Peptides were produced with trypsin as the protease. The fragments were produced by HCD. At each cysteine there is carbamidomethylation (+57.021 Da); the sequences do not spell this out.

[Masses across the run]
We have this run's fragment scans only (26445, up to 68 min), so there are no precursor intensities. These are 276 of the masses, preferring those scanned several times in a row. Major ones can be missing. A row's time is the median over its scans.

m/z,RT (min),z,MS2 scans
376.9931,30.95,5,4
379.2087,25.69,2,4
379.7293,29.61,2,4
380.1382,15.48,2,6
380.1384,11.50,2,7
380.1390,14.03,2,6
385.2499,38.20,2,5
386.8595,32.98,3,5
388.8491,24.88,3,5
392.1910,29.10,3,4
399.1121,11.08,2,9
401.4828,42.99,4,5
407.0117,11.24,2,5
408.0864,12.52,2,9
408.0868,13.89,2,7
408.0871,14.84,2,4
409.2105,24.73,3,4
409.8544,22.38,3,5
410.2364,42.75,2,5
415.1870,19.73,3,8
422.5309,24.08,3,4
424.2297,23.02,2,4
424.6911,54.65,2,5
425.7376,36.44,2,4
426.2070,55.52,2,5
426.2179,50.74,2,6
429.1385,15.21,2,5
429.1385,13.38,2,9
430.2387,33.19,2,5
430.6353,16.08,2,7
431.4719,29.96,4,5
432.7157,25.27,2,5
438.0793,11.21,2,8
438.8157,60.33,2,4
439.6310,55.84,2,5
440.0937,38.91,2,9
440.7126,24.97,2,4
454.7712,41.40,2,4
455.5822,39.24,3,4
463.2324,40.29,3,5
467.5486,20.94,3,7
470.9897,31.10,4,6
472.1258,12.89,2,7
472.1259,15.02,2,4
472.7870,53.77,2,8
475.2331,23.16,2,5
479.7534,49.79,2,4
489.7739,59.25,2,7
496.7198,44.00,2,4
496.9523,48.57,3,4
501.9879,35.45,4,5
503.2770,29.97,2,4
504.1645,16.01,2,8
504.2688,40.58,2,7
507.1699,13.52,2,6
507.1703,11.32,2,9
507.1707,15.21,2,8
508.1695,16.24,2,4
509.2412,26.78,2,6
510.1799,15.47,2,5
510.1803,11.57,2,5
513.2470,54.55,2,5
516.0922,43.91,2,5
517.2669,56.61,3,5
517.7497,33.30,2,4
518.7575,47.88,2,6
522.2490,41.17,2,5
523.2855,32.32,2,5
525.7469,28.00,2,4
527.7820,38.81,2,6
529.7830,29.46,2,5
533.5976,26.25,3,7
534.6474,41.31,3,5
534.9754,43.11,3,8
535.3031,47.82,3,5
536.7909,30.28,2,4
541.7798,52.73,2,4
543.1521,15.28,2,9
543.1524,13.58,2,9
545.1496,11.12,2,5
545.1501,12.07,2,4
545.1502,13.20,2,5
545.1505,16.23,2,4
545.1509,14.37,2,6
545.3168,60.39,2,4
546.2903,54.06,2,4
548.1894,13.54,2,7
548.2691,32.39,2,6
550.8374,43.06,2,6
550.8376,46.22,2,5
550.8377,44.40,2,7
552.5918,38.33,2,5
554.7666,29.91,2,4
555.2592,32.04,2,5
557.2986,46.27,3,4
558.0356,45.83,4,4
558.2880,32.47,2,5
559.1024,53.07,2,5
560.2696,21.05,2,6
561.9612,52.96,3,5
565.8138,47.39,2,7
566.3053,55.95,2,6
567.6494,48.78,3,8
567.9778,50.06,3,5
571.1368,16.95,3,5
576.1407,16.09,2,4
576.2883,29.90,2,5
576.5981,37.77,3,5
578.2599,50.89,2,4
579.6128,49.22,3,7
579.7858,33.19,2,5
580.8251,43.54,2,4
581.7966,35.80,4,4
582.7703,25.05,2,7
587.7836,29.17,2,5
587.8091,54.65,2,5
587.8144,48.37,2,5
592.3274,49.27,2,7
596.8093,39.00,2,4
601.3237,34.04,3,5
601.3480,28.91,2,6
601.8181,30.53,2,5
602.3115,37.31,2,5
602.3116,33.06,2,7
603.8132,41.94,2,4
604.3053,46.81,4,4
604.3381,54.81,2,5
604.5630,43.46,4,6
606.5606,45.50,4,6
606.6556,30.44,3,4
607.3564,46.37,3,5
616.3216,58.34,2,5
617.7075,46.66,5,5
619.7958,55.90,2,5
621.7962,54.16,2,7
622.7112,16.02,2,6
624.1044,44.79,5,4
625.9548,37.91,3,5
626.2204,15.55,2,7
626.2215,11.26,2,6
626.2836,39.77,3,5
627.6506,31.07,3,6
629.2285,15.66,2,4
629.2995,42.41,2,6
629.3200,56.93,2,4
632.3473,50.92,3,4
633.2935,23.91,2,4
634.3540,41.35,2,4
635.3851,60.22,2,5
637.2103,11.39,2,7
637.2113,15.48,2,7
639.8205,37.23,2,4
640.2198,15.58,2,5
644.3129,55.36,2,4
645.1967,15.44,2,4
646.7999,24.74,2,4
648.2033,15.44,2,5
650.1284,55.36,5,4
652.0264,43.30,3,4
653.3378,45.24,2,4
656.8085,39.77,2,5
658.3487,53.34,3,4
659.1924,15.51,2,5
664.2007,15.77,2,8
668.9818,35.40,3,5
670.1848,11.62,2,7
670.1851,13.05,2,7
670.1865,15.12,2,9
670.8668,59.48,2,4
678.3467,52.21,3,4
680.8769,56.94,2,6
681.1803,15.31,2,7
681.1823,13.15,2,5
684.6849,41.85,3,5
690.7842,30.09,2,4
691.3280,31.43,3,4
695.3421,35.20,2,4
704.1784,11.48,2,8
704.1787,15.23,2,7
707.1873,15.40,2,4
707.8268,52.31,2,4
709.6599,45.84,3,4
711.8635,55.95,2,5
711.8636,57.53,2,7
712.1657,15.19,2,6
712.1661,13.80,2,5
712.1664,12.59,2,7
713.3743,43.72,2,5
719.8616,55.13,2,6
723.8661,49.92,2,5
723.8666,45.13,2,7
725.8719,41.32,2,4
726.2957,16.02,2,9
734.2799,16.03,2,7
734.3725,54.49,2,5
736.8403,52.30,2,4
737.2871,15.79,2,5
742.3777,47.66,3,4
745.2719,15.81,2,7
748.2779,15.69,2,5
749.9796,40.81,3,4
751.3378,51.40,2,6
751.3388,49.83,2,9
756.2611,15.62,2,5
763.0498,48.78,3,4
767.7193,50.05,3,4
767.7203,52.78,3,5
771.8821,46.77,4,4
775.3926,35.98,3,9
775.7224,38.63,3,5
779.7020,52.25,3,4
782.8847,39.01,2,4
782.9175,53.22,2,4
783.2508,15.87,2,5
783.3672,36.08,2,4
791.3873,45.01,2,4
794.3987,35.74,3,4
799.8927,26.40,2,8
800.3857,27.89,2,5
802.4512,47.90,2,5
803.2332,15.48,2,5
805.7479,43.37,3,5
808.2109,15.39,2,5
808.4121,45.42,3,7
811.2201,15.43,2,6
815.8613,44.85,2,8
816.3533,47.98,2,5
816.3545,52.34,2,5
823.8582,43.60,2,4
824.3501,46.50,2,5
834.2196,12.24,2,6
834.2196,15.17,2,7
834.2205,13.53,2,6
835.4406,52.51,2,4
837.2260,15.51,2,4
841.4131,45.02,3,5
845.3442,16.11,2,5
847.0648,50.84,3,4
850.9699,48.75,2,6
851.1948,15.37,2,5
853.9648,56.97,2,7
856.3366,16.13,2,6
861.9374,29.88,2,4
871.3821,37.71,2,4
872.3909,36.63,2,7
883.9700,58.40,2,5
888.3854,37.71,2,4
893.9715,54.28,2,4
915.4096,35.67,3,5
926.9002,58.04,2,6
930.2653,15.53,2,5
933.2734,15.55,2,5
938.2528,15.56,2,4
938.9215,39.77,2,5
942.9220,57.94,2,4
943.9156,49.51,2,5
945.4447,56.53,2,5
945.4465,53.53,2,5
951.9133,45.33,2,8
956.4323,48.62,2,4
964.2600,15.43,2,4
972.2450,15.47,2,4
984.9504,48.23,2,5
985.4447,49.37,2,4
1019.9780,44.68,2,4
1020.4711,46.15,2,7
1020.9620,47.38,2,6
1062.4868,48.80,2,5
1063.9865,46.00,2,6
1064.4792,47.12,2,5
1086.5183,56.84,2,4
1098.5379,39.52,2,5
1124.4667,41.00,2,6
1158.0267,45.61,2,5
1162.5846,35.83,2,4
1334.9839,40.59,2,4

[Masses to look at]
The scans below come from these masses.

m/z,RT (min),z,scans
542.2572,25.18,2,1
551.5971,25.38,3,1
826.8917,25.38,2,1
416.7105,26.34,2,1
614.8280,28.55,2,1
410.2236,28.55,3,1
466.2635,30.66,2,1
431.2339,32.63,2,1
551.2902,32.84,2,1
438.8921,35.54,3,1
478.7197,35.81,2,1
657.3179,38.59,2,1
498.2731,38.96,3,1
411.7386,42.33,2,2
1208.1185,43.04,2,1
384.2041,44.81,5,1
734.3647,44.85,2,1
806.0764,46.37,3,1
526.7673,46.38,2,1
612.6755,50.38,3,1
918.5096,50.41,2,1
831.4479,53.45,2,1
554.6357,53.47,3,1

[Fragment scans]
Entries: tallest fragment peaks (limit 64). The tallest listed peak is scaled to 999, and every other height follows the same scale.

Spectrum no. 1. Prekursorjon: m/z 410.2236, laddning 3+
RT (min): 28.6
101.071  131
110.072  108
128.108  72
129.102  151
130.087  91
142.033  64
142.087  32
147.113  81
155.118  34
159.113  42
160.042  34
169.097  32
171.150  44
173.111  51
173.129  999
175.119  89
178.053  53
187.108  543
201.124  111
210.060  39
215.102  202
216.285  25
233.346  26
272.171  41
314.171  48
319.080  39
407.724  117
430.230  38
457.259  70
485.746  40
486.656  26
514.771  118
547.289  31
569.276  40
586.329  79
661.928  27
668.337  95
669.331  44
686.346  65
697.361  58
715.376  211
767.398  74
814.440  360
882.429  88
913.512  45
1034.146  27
Peak assignments: {"y1": 147.113, "y4": 430.230, "y5": 586.329, "y6": 715.376, "y7": 814.440, "y7^2": 407.724, "y8": 913.512, "y8^2": 457.259, "y9^2": 514.771, "b2": 201.124, "y1-H2O": 129.102, "y1-NH3": 130.087, "y6-H2O": 697.361, "a2": 173.129, "internal-PA": 169.097, "internal-VD-CO": 187.108, "internal-VD": 215.102, "internal-VDV": 314.171}
Hits:
1. TVDVVERPADK: secure, 99%

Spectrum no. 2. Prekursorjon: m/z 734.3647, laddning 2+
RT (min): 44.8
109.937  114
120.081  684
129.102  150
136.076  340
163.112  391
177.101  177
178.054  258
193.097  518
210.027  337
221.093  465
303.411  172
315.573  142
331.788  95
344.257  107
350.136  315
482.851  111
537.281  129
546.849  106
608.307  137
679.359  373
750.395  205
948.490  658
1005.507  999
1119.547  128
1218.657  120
Peak assignments: {"y4": 537.281, "y5": 608.307, "y6": 679.359, "y7": 750.395, "y9": 948.490, "y10": 1005.507, "b2": 221.093, "b3": 350.136, "a2": 193.097, "imm F": 120.081, "imm Y": 136.076}
Hits:
1. GYELGPTAAANFTR: secure, 99%

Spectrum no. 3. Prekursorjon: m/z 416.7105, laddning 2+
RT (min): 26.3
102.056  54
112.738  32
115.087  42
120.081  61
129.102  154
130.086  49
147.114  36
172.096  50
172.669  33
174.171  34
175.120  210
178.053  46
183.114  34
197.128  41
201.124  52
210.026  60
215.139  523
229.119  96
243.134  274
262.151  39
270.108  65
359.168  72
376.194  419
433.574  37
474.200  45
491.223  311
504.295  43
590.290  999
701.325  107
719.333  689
Peak assignments: {"y1": 175.120, "y2": 262.151, "y3": 376.194, "y4": 491.223, "y5": 590.290, "y6": 719.333, "b2": 243.134, "y3-NH3": 359.168, "y4-NH3": 474.200, "y6-H2O": 701.325, "a2": 215.139, "internal-EV-CO": 201.124, "internal-EV": 229.119, "imm E": 102.056}
Hits:
1. IEVDNSR: secure, 99%

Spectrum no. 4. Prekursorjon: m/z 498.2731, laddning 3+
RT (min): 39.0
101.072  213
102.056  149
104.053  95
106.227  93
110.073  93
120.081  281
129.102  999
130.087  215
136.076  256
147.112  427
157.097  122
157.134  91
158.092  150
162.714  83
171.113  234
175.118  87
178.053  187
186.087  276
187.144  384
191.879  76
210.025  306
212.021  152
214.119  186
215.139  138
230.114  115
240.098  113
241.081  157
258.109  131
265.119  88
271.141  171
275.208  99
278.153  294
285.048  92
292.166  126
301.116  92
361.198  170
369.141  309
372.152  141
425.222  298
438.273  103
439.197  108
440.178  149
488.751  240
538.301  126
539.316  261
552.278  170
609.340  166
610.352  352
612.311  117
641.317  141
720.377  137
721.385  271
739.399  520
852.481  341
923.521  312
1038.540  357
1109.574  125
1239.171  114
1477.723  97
Peak assignments: {"y1": 147.112, "y2": 275.208, "y3": 438.273, "y4": 539.316, "y5": 610.352, "y6": 739.399, "y7": 852.481, "y8": 923.521, "y9": 1038.540, "y10": 1109.574, "y11^2": 612.311, "b2": 171.113, "b7": 641.317, "y1-H2O": 129.102, "y1-NH3": 130.087, "y6-H2O": 721.385, "y6-H2O^2": 361.198, "b6-H2O": 552.278, "internal-ADA": 258.109, "internal-GVN": 271.141, "internal-NADA": 372.152, "imm E": 102.056, "imm Y": 136.076}
Hits:
1. LGVNADAIEATYKK: secure, 99%

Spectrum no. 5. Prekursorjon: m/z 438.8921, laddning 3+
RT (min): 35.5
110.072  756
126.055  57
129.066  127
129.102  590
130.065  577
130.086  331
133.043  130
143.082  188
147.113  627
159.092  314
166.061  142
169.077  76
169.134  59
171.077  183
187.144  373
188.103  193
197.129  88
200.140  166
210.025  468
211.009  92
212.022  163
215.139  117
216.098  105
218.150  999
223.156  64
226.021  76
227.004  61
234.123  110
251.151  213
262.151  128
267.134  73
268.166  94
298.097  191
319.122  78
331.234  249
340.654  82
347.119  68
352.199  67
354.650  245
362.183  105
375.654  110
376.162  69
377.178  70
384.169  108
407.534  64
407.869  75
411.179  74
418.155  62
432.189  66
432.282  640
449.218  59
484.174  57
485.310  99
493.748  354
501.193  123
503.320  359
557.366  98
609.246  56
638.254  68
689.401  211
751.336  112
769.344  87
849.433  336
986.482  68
Peak assignments: {"y1": 147.113, "y2": 218.150, "y3": 331.234, "y4": 432.282, "y5": 503.320, "y6": 689.401, "y7": 849.433, "y8": 986.482, "y8^2": 493.748, "b2": 216.098, "y1-H2O": 129.102, "y1-NH3": 130.086, "y2-H2O": 200.140, "y5-H2O": 485.310, "b4-NH3": 449.218, "b5-NH3": 609.246, "a2": 188.103, "internal-TI-CO": 187.144, "internal-TI-H2O": 197.129, "internal-TI": 215.139, "internal-IH-CO": 223.156, "internal-IH": 251.151, "internal-HC": 298.097, "internal-CW-CO": 319.122, "internal-CW": 347.119, "internal-TIH": 352.199, "internal-IHC": 411.179, "internal-CWA": 418.155, "internal-HCW": 484.174, "imm H": 110.072, "imm C(cam)": 133.043, "imm W": 159.092}
Hits:
1. NTIHCWATIAK: secure, 99%

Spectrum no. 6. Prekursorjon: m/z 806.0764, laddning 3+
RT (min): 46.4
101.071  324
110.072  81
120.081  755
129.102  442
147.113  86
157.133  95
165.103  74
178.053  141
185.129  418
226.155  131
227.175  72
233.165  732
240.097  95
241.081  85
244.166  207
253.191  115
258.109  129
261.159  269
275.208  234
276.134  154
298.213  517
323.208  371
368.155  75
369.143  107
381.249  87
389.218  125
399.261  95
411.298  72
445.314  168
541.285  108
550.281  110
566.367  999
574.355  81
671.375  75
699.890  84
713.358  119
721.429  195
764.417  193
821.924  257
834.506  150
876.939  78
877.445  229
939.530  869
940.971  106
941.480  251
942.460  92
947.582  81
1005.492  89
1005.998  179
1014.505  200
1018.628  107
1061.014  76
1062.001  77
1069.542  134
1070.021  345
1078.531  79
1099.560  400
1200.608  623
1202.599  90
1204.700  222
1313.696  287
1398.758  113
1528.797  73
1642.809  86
Peak assignments: {"y1": 147.113, "y2": 275.208, "y4": 445.314, "y5": 574.355, "y6": 721.429, "y7": 834.506, "y8": 947.582, "y9": 1018.628, "y11": 1204.700, "y12^2": 671.375, "y13": 1398.758, "y13^2": 699.890, "y14^2": 764.417, "y15^2": 821.924, "y18^2": 1014.505, "y19^2": 1078.531, "b2": 261.159, "b3": 389.218, "y1-H2O": 129.102, "y16-H2O^2": 876.939, "y16-NH3^2": 877.445, "y17-H2O^2": 940.971, "y17-NH3^2": 941.480, "y18-H2O^2": 1005.492, "y18-NH3^2": 1005.998, "y19-NH3^2": 1070.021, "a2": 233.165, "internal-AL-CO": 157.133, "internal-AL": 185.129, "internal-LL": 227.175, "internal-QE-H2O": 240.097, "internal-QE": 258.109, "internal-FQ": 276.134, "internal-ALL": 298.213, "imm Q": 101.071, "imm H": 110.072, "imm F": 120.081}
Hits:
1. LFQEQQN[Deamidated]EGHGEALLFEGIKK: probable, 95%

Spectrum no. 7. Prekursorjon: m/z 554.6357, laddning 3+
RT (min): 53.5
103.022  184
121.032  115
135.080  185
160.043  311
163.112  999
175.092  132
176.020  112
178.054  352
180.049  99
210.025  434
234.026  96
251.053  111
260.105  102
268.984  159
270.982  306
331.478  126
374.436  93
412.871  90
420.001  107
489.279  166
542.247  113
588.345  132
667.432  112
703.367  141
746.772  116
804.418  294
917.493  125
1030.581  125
Peak assignments: {"y4": 489.279, "y5": 588.345, "y6": 703.367, "y7": 804.418, "y8": 917.493, "y9": 1030.581, "b3": 260.105, "a2": 175.092}
Hits:
1. AMGASTILITDVVQSR: probable, 90%

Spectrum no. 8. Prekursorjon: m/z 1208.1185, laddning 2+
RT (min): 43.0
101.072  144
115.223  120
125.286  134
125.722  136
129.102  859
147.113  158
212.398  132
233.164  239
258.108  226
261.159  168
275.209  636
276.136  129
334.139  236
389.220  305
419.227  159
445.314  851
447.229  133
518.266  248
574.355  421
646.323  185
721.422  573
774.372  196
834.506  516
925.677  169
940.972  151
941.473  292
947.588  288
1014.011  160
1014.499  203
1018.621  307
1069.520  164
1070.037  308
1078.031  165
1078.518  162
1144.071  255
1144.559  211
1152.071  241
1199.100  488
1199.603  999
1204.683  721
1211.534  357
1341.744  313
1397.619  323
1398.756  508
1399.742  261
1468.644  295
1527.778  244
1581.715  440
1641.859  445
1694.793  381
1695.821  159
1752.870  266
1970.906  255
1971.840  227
Compared with scan 6, the neutral mass is about 0.98 Da lighter. Shared peaks include that scan's y4, y5, y6, y7, y8, y9, y11 and y13. Moved by the same mass, divided by the ion's charge: that scan's y18^2 to 1014.011, y19^2 to 1078.031.
Peak assignments: {"y1": 147.113, "y2": 275.209, "y4": 445.314, "y5": 574.355, "y6": 721.422, "y7": 834.506, "y8": 947.588, "y9": 1018.621, "y11": 1204.683, "y12": 1341.744, "y13": 1398.756, "y15": 1641.859, "y18^2": 1014.011, "y19^2": 1078.031, "b2": 261.159, "b3": 389.220, "b4": 518.266, "b5": 646.323, "b6": 774.372, "b10": 1211.534, "b12": 1397.619, "b13": 1468.644, "b14": 1581.715, "b15": 1694.793, "b17": 1970.906, "y1-H2O": 129.102, "y16-NH3": 1752.870, "y17-NH3^2": 940.972, "y19-NH3^2": 1069.520, "a2": 233.164, "prec-H2O^2": 1199.100, "prec-NH3^2": 1199.603, "internal-QE": 258.108, "internal-FQ": 276.136, "internal-FEG": 334.139, "imm Q": 101.072, "y17-NH3^2+i": 941.473}
Hits:
1. LFQEQQNEGHGEALLFEGIKK: secure, 99%

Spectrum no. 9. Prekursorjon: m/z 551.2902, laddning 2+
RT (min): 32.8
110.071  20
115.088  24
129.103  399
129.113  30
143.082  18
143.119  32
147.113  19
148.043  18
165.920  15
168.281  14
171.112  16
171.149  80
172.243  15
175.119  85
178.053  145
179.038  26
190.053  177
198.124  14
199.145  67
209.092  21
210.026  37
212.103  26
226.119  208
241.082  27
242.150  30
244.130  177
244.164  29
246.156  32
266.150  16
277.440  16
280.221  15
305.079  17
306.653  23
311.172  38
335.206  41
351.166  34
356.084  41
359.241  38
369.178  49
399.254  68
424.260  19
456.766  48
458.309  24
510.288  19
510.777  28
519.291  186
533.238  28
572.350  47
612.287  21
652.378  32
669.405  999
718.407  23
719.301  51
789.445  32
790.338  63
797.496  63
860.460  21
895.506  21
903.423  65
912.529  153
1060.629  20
Peak assignments: {"y1": 175.119, "y2": 246.156, "y3": 359.241, "y4": 458.309, "y5": 572.350, "y6": 669.405, "y6^2": 335.206, "y7": 797.496, "y7^2": 399.254, "y8": 912.529, "y8^2": 456.766, "b1": 190.053, "b2": 305.079, "y6-NH3": 652.378, "y8-NH3": 895.506, "b2-CH4SO": 241.082, "b3-CH4SO": 369.178, "prec-CH4SO^2": 519.291, "internal-PN": 212.103, "internal-DK": 244.130, "internal-PNV": 311.172, "imm R": 129.113}
Hits:
1. [Acetyl]-M[Oxidation]DKPNVLAR: secure, 99%

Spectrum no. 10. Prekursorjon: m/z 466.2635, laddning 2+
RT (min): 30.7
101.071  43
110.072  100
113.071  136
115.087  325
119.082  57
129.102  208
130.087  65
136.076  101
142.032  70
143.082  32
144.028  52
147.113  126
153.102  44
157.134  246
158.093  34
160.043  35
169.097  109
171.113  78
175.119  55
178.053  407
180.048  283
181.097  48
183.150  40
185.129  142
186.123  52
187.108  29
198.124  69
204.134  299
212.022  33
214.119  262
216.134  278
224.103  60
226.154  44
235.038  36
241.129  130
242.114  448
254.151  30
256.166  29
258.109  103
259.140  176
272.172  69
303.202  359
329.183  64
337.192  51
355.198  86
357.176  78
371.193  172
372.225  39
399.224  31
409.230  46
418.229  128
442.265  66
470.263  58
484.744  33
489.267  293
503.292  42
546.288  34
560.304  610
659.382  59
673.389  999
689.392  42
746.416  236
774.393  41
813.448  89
Peak assignments: {"y1": 147.113, "y2": 204.134, "y3": 303.202, "y4": 418.229, "y5": 489.267, "y6": 560.304, "y7": 673.389, "b2": 259.140, "b3": 372.225, "y1-H2O": 129.102, "y1-NH3": 130.087, "y2-H2O": 186.123, "y2-NH3": 187.108, "y8-NH3": 813.448, "b2-H2O": 241.129, "b2-NH3": 242.114, "b3-NH3": 355.198, "internal-AA-CO": 115.087, "internal-AA": 143.082, "internal-LA-CO": 157.134, "internal-LA": 185.129, "internal-LAA": 256.166, "internal-AAD": 258.109, "internal-AADV": 357.176, "internal-LAAD": 371.193}
Hits:
1. TR[Deamidated]LAADVGK: probable, 90%

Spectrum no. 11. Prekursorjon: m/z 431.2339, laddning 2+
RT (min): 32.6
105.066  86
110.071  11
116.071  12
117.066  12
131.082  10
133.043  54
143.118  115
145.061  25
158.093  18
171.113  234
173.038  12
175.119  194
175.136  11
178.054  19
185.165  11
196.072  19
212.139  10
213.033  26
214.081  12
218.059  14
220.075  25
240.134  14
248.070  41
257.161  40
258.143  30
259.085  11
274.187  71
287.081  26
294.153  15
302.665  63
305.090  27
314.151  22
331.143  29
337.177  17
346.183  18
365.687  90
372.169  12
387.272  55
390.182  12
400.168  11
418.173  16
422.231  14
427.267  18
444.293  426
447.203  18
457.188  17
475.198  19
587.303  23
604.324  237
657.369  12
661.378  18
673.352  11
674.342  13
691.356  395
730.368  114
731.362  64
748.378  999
Peak assignments: {"y1": 175.119, "y2": 274.187, "y3": 387.272, "y4": 444.293, "y5": 604.324, "y5^2": 302.665, "y6": 691.356, "y6^2": 346.183, "y7": 748.378, "b2": 171.113, "b3": 258.143, "b4": 418.173, "b5": 475.198, "y1-NH3": 158.093, "y2-NH3": 257.161, "y4-NH3": 427.267, "y5-NH3": 587.303, "y5-NH3^2": 294.153, "y6-H2O": 673.352, "y6-H2O^2": 337.177, "y7-H2O": 730.368, "y7-H2O^2": 365.687, "b3-H2O": 240.134, "b4-H2O": 400.168, "b5-H2O": 457.188, "a2": 143.118, "a4": 390.182, "a5": 447.203, "prec-H2O^2": 422.231, "internal-GS-CO": 117.066, "internal-GS": 145.061, "internal-CG": 218.059, "internal-SC-CO": 220.075, "internal-SC": 248.070, "internal-GSC-H2O": 287.081, "internal-GSC": 305.090, "internal-CGL": 331.143, "imm C(cam)": 133.043}
Hits:
1. LGSCGLVR: secure, 99%

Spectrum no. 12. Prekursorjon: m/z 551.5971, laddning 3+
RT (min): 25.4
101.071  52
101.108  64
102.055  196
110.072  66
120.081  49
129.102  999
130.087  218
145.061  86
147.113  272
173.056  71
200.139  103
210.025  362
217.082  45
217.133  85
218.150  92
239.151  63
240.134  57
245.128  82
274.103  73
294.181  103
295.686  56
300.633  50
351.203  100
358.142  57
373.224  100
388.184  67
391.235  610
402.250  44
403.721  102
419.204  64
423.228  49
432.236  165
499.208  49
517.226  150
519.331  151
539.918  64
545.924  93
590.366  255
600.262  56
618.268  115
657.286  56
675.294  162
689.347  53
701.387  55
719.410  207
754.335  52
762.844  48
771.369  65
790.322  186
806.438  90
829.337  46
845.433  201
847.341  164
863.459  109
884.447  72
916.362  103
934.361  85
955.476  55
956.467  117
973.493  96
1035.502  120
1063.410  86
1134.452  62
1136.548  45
Peak assignments: {"y1": 147.113, "y2": 294.181, "y3": 391.235, "y4": 519.331, "y5": 590.366, "y5^2": 295.686, "y6": 719.410, "y7": 806.438, "y7^2": 403.721, "y8": 863.459, "y8^2": 432.236, "y10": 1035.502, "y11": 1136.548, "y15^2": 762.844, "b4": 388.184, "b5": 517.226, "b6": 618.268, "b7": 675.294, "b8": 790.322, "b9": 847.341, "b10": 934.361, "b11": 1063.410, "b12": 1134.452, "y1-H2O": 129.102, "y1-NH3": 130.087, "y3-H2O": 373.224, "y6-H2O": 701.387, "y6-H2O^2": 351.203, "y8-H2O^2": 423.228, "y15-NH3^2": 754.335, "b5-H2O": 499.208, "b6-H2O": 600.262, "b6-H2O^2": 300.633, "b7-H2O": 657.286, "b9-H2O": 829.337, "b10-H2O": 916.362, "a1": 101.108, "prec-NH3^3": 545.924, "internal-GS": 145.061, "internal-GD": 173.056, "internal-AK": 200.139, "internal-SE": 217.082, "internal-PF-CO": 217.133, "internal-PF": 245.128, "internal-TGD": 274.103, "imm E": 102.055, "imm F": 120.081}
Hits:
1. KGSDETGDGSEAKPFK: secure, 99%

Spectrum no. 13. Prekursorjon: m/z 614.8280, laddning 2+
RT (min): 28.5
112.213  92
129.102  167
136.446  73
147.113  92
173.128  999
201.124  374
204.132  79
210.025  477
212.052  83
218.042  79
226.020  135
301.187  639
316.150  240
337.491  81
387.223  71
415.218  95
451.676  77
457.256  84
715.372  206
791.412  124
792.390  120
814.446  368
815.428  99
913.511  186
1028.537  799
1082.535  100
Same neutral mass as scan 1, at another charge and at about the same time. Recurring here: scan 1's b2, y1, y6, y7, y8 and y8^2.
Peak assignments: {"y1": 147.113, "y6": 715.372, "y7": 814.446, "y8": 913.511, "y8^2": 457.256, "y9": 1028.537, "b2": 201.124, "b3": 316.150, "b4": 415.218, "b10": 1082.535, "y1-H2O": 129.102, "a2": 173.128, "a4": 387.223}
Hits:
1. TVDVVERPADK: secure, 98%

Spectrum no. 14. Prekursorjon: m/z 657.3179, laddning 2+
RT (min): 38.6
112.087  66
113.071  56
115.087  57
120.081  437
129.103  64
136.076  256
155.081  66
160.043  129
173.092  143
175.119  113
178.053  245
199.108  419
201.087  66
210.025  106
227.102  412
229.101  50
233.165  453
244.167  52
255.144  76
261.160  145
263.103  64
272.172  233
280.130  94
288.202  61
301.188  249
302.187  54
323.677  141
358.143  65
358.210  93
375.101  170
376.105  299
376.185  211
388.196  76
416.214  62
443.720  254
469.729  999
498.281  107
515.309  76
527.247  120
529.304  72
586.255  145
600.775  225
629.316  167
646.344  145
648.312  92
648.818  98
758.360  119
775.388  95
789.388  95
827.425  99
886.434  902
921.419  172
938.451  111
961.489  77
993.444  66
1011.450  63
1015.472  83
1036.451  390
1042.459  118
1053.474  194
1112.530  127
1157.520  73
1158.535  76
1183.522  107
Peak assignments: {"y1": 175.119, "y2": 272.172, "y4": 515.309, "y5": 646.344, "y5^2": 323.677, "y6": 775.388, "y6^2": 388.196, "y7": 938.451, "y7^2": 469.729, "y8": 1053.474, "y8^2": 527.247, "y9^2": 600.775, "b2": 261.160, "b3": 376.185, "b8": 1042.459, "y2-NH3": 255.144, "y4-NH3": 498.281, "y5-NH3": 629.316, "y6-NH3": 758.360, "y7-NH3": 921.419, "y8-NH3": 1036.451, "y9-NH3": 1183.522, "a2": 233.165, "prec-H2O^2": 648.312, "internal-FD": 263.103, "imm R-NH3": 112.087, "imm F": 120.081, "imm Y": 136.076, "prec-H2O^2+i": 648.818}
Hits:
1. LFDYEMSRPR: secure, 99%

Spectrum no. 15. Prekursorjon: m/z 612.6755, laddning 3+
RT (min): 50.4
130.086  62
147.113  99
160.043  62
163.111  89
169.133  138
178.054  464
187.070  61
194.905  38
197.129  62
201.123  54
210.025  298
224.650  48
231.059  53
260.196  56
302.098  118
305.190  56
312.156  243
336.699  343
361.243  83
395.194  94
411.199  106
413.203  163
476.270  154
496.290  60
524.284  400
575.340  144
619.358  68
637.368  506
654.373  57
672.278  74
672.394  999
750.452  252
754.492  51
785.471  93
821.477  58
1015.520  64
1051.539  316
Peak assignments: {"y1": 147.113, "y2": 260.196, "y3": 361.243, "y4": 476.270, "y5": 575.340, "y6": 672.394, "y6^2": 336.699, "y7": 785.471, "y9": 1015.520, "b4": 411.199, "b5": 524.284, "b6": 637.368, "b7": 750.452, "b8": 821.477, "b10": 1051.539, "y1-NH3": 130.086, "y6-H2O": 654.373, "b6-H2O": 619.358, "a5": 496.290, "internal-PV-CO": 169.133, "internal-AD": 187.070, "internal-PV": 197.129, "internal-DD": 231.059, "internal-ADD": 302.098, "internal-PVD": 312.156, "internal-PVDT": 413.203}
Hits:
1. TTAHLIIADDLPVDTLK: secure, 99%

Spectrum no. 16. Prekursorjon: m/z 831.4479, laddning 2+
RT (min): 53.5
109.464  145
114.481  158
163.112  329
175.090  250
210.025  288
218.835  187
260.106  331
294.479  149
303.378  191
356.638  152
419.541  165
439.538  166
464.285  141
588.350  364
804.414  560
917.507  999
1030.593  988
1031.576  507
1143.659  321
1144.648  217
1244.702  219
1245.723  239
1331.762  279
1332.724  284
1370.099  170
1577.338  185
Same neutral mass as scan 7, in a different charge state and at about the same time. The peaks in common include scan 7's b3, y5, y7, y8 and y9.
Peak assignments: {"y5": 588.350, "y7": 804.414, "y8": 917.507, "y9": 1030.593, "y10": 1143.659, "y11": 1244.702, "y12": 1331.762, "b3": 260.106, "a2": 175.090}
Hits:
1. AMGASTILITDVVQSR: secure, 99%

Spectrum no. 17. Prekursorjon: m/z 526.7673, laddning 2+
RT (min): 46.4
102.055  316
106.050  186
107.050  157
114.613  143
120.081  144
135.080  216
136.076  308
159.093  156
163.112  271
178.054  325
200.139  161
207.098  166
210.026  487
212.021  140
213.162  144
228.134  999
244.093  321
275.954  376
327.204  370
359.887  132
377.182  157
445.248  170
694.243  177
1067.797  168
Peak assignments: {"y1": 106.050, "y2": 207.098, "b2": 228.134, "b3": 327.204, "a2": 200.139, "internal-NVY": 377.182, "imm E": 102.055, "imm Y": 136.076}
Hits:
1. LNVYINETS: probable, 95%

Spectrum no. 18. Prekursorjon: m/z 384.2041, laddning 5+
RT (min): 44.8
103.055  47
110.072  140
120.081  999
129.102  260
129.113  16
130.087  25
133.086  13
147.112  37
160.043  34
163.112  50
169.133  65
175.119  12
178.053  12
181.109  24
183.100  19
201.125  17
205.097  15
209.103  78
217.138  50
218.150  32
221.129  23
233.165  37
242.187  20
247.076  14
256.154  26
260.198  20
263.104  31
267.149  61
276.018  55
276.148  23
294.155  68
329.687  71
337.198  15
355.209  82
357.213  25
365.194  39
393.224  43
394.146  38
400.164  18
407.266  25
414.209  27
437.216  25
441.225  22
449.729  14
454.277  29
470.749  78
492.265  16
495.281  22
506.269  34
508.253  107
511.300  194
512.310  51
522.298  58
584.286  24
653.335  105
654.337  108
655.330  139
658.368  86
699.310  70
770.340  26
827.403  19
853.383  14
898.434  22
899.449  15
Peak assignments: {"y1": 147.112, "y2": 218.150, "y3": 355.209, "y4": 454.277, "y5": 511.300, "y5^2": 256.154, "y6": 658.368, "y6^2": 329.687, "b2": 242.187, "b3": 357.213, "b8^2": 470.749, "b9^2": 506.269, "y1-H2O": 129.102, "y1-NH3": 130.087, "y2-NH3": 201.125, "y3-H2O": 337.198, "internal-AH-CO": 181.109, "internal-FG": 205.097, "internal-AH": 209.103, "internal-FD": 263.104, "internal-GVH": 294.155, "internal-GVHA": 365.194, "internal-HFD": 400.164, "internal-DLAH": 437.216, "internal-FGVH": 441.225, "imm H": 110.072, "imm F": 120.081}
Hits:
1. LKDLAHFDATFFGVHAK: probable, 90%

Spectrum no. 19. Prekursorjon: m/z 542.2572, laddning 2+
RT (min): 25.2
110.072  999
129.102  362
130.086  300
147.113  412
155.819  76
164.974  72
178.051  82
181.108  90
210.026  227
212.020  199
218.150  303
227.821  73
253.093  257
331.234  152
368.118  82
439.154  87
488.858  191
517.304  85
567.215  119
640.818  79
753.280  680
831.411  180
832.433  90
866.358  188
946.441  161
Peak assignments: {"y1": 147.113, "y2": 218.150, "y3": 331.234, "y5": 517.304, "y8": 831.411, "y9": 946.441, "b2": 253.093, "b3": 368.118, "b4": 439.154, "b5": 567.215, "b7": 753.280, "b8": 866.358, "y1-H2O": 129.102, "y1-NH3": 130.086, "imm H": 110.072}
Hits:
1. HDDAQADLAK: secure, 99%

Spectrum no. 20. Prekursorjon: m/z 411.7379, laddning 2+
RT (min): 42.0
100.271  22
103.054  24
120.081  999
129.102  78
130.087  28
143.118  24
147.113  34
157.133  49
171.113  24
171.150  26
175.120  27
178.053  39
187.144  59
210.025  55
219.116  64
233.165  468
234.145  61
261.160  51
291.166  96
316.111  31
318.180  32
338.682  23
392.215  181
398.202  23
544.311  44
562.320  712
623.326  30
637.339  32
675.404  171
Peak assignments: {"y1": 147.113, "y2": 234.145, "y3": 291.166, "y4": 392.215, "y6": 562.320, "y7": 675.404, "b2": 261.160, "b3": 318.180, "y1-H2O": 129.102, "y1-NH3": 130.087, "y6-H2O": 544.311, "a2": 233.165, "internal-LG-CO": 143.118, "internal-LG": 171.113, "imm F": 120.081}
Hits:
1. FLGLTGSK: secure, 98%

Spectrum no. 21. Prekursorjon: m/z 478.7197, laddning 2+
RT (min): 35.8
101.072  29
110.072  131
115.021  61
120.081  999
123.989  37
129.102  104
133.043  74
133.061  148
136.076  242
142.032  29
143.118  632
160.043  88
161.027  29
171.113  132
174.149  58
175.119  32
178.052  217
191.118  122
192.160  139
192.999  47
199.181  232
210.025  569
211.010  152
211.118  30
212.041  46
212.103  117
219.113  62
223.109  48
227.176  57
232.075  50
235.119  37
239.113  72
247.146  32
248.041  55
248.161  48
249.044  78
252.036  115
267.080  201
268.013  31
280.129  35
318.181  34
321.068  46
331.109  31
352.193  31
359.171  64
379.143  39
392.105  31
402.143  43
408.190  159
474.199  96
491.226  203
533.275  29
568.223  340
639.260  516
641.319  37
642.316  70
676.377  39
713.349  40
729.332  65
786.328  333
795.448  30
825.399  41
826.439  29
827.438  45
Peak assignments: {"y2": 248.161, "y3": 408.190, "y4": 568.223, "y5": 639.260, "y6": 786.328, "b2": 171.113, "b3": 318.181, "y1-H2O": 129.102, "a2": 143.118, "internal-FA-CO": 191.118, "internal-FA": 219.113, "internal-AC": 232.075, "internal-CC": 321.068, "internal-FAC": 379.143, "internal-ACC": 392.105, "imm F": 120.081, "imm C(cam)": 133.043}
Hits:
1. GLFACCTK: secure, 98%

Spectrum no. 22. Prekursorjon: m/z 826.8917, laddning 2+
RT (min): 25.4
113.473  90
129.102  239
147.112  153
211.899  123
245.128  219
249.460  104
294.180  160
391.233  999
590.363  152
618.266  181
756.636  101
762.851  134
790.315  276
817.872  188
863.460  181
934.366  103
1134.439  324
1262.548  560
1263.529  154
The same neutral mass as scan 12, in a different charge state and at about the same time. Shared peaks include scan 12's b10, b12, y1, y2, y3, y5, y8 and y15^2.
Peak assignments: {"y1": 147.112, "y2": 294.180, "y3": 391.233, "y5": 590.363, "y8": 863.460, "y15^2": 762.851, "b6": 618.266, "b8": 790.315, "b10": 934.366, "b12": 1134.439, "b13": 1262.548, "y1-H2O": 129.102, "prec-H2O^2": 817.872, "internal-PF": 245.128}
Hits:
1. KGSDETGDGSEAKPFK: secure, 99%

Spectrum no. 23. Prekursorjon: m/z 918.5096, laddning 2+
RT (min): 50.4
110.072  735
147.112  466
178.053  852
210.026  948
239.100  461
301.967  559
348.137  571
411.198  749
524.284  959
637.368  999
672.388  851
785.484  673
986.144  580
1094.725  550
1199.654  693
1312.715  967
Same neutral mass as scan 15, in a different charge state and at about the same time. Recurring here: that scan's b4, b5, b6, y1, y6 and y7.
Peak assignments: {"y1": 147.112, "y6": 672.388, "y7": 785.484, "y11": 1199.654, "y12": 1312.715, "b4": 411.198, "b5": 524.284, "b6": 637.368, "imm H": 110.072}
Hits:
1. TTAHLIIADDLPVDTLK: probable, 90%

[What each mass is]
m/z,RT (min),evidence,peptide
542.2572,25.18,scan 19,HDDAQADLAK
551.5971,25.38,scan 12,KGSDETGDGSEAKPFK
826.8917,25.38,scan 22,KGSDETGDGSEAKPFK
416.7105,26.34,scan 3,IEVDNSR
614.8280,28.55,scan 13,TVDVVERPADK
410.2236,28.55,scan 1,TVDVVERPADK
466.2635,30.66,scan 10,TR[Deamidated]LAADVGK
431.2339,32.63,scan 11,LGSCGLVR
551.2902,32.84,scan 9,[Acetyl]-M[Oxidation]DKPNVLAR
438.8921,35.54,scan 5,NTIHCWATIAK
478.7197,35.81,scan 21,GLFACCTK
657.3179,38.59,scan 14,LFDYEMSRPR
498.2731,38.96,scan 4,LGVNADAIEATYKK
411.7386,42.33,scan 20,FLGLTGSK
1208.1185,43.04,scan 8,LFQEQQNEGHGEALLFEGIKK
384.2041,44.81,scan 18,LKDLAHFDATFFGVHAK
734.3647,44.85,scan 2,GYELGPTAAANFTR
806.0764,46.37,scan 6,LFQEQQN[Deamidated]EGHGEALLFEGIKK
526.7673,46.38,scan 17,LNVYINETS
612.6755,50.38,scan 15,TTAHLIIADDLPVDTLK
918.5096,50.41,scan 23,TTAHLIIADDLPVDTLK
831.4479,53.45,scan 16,AMGASTILITDVVQSR
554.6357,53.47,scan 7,AMGASTILITDVVQSR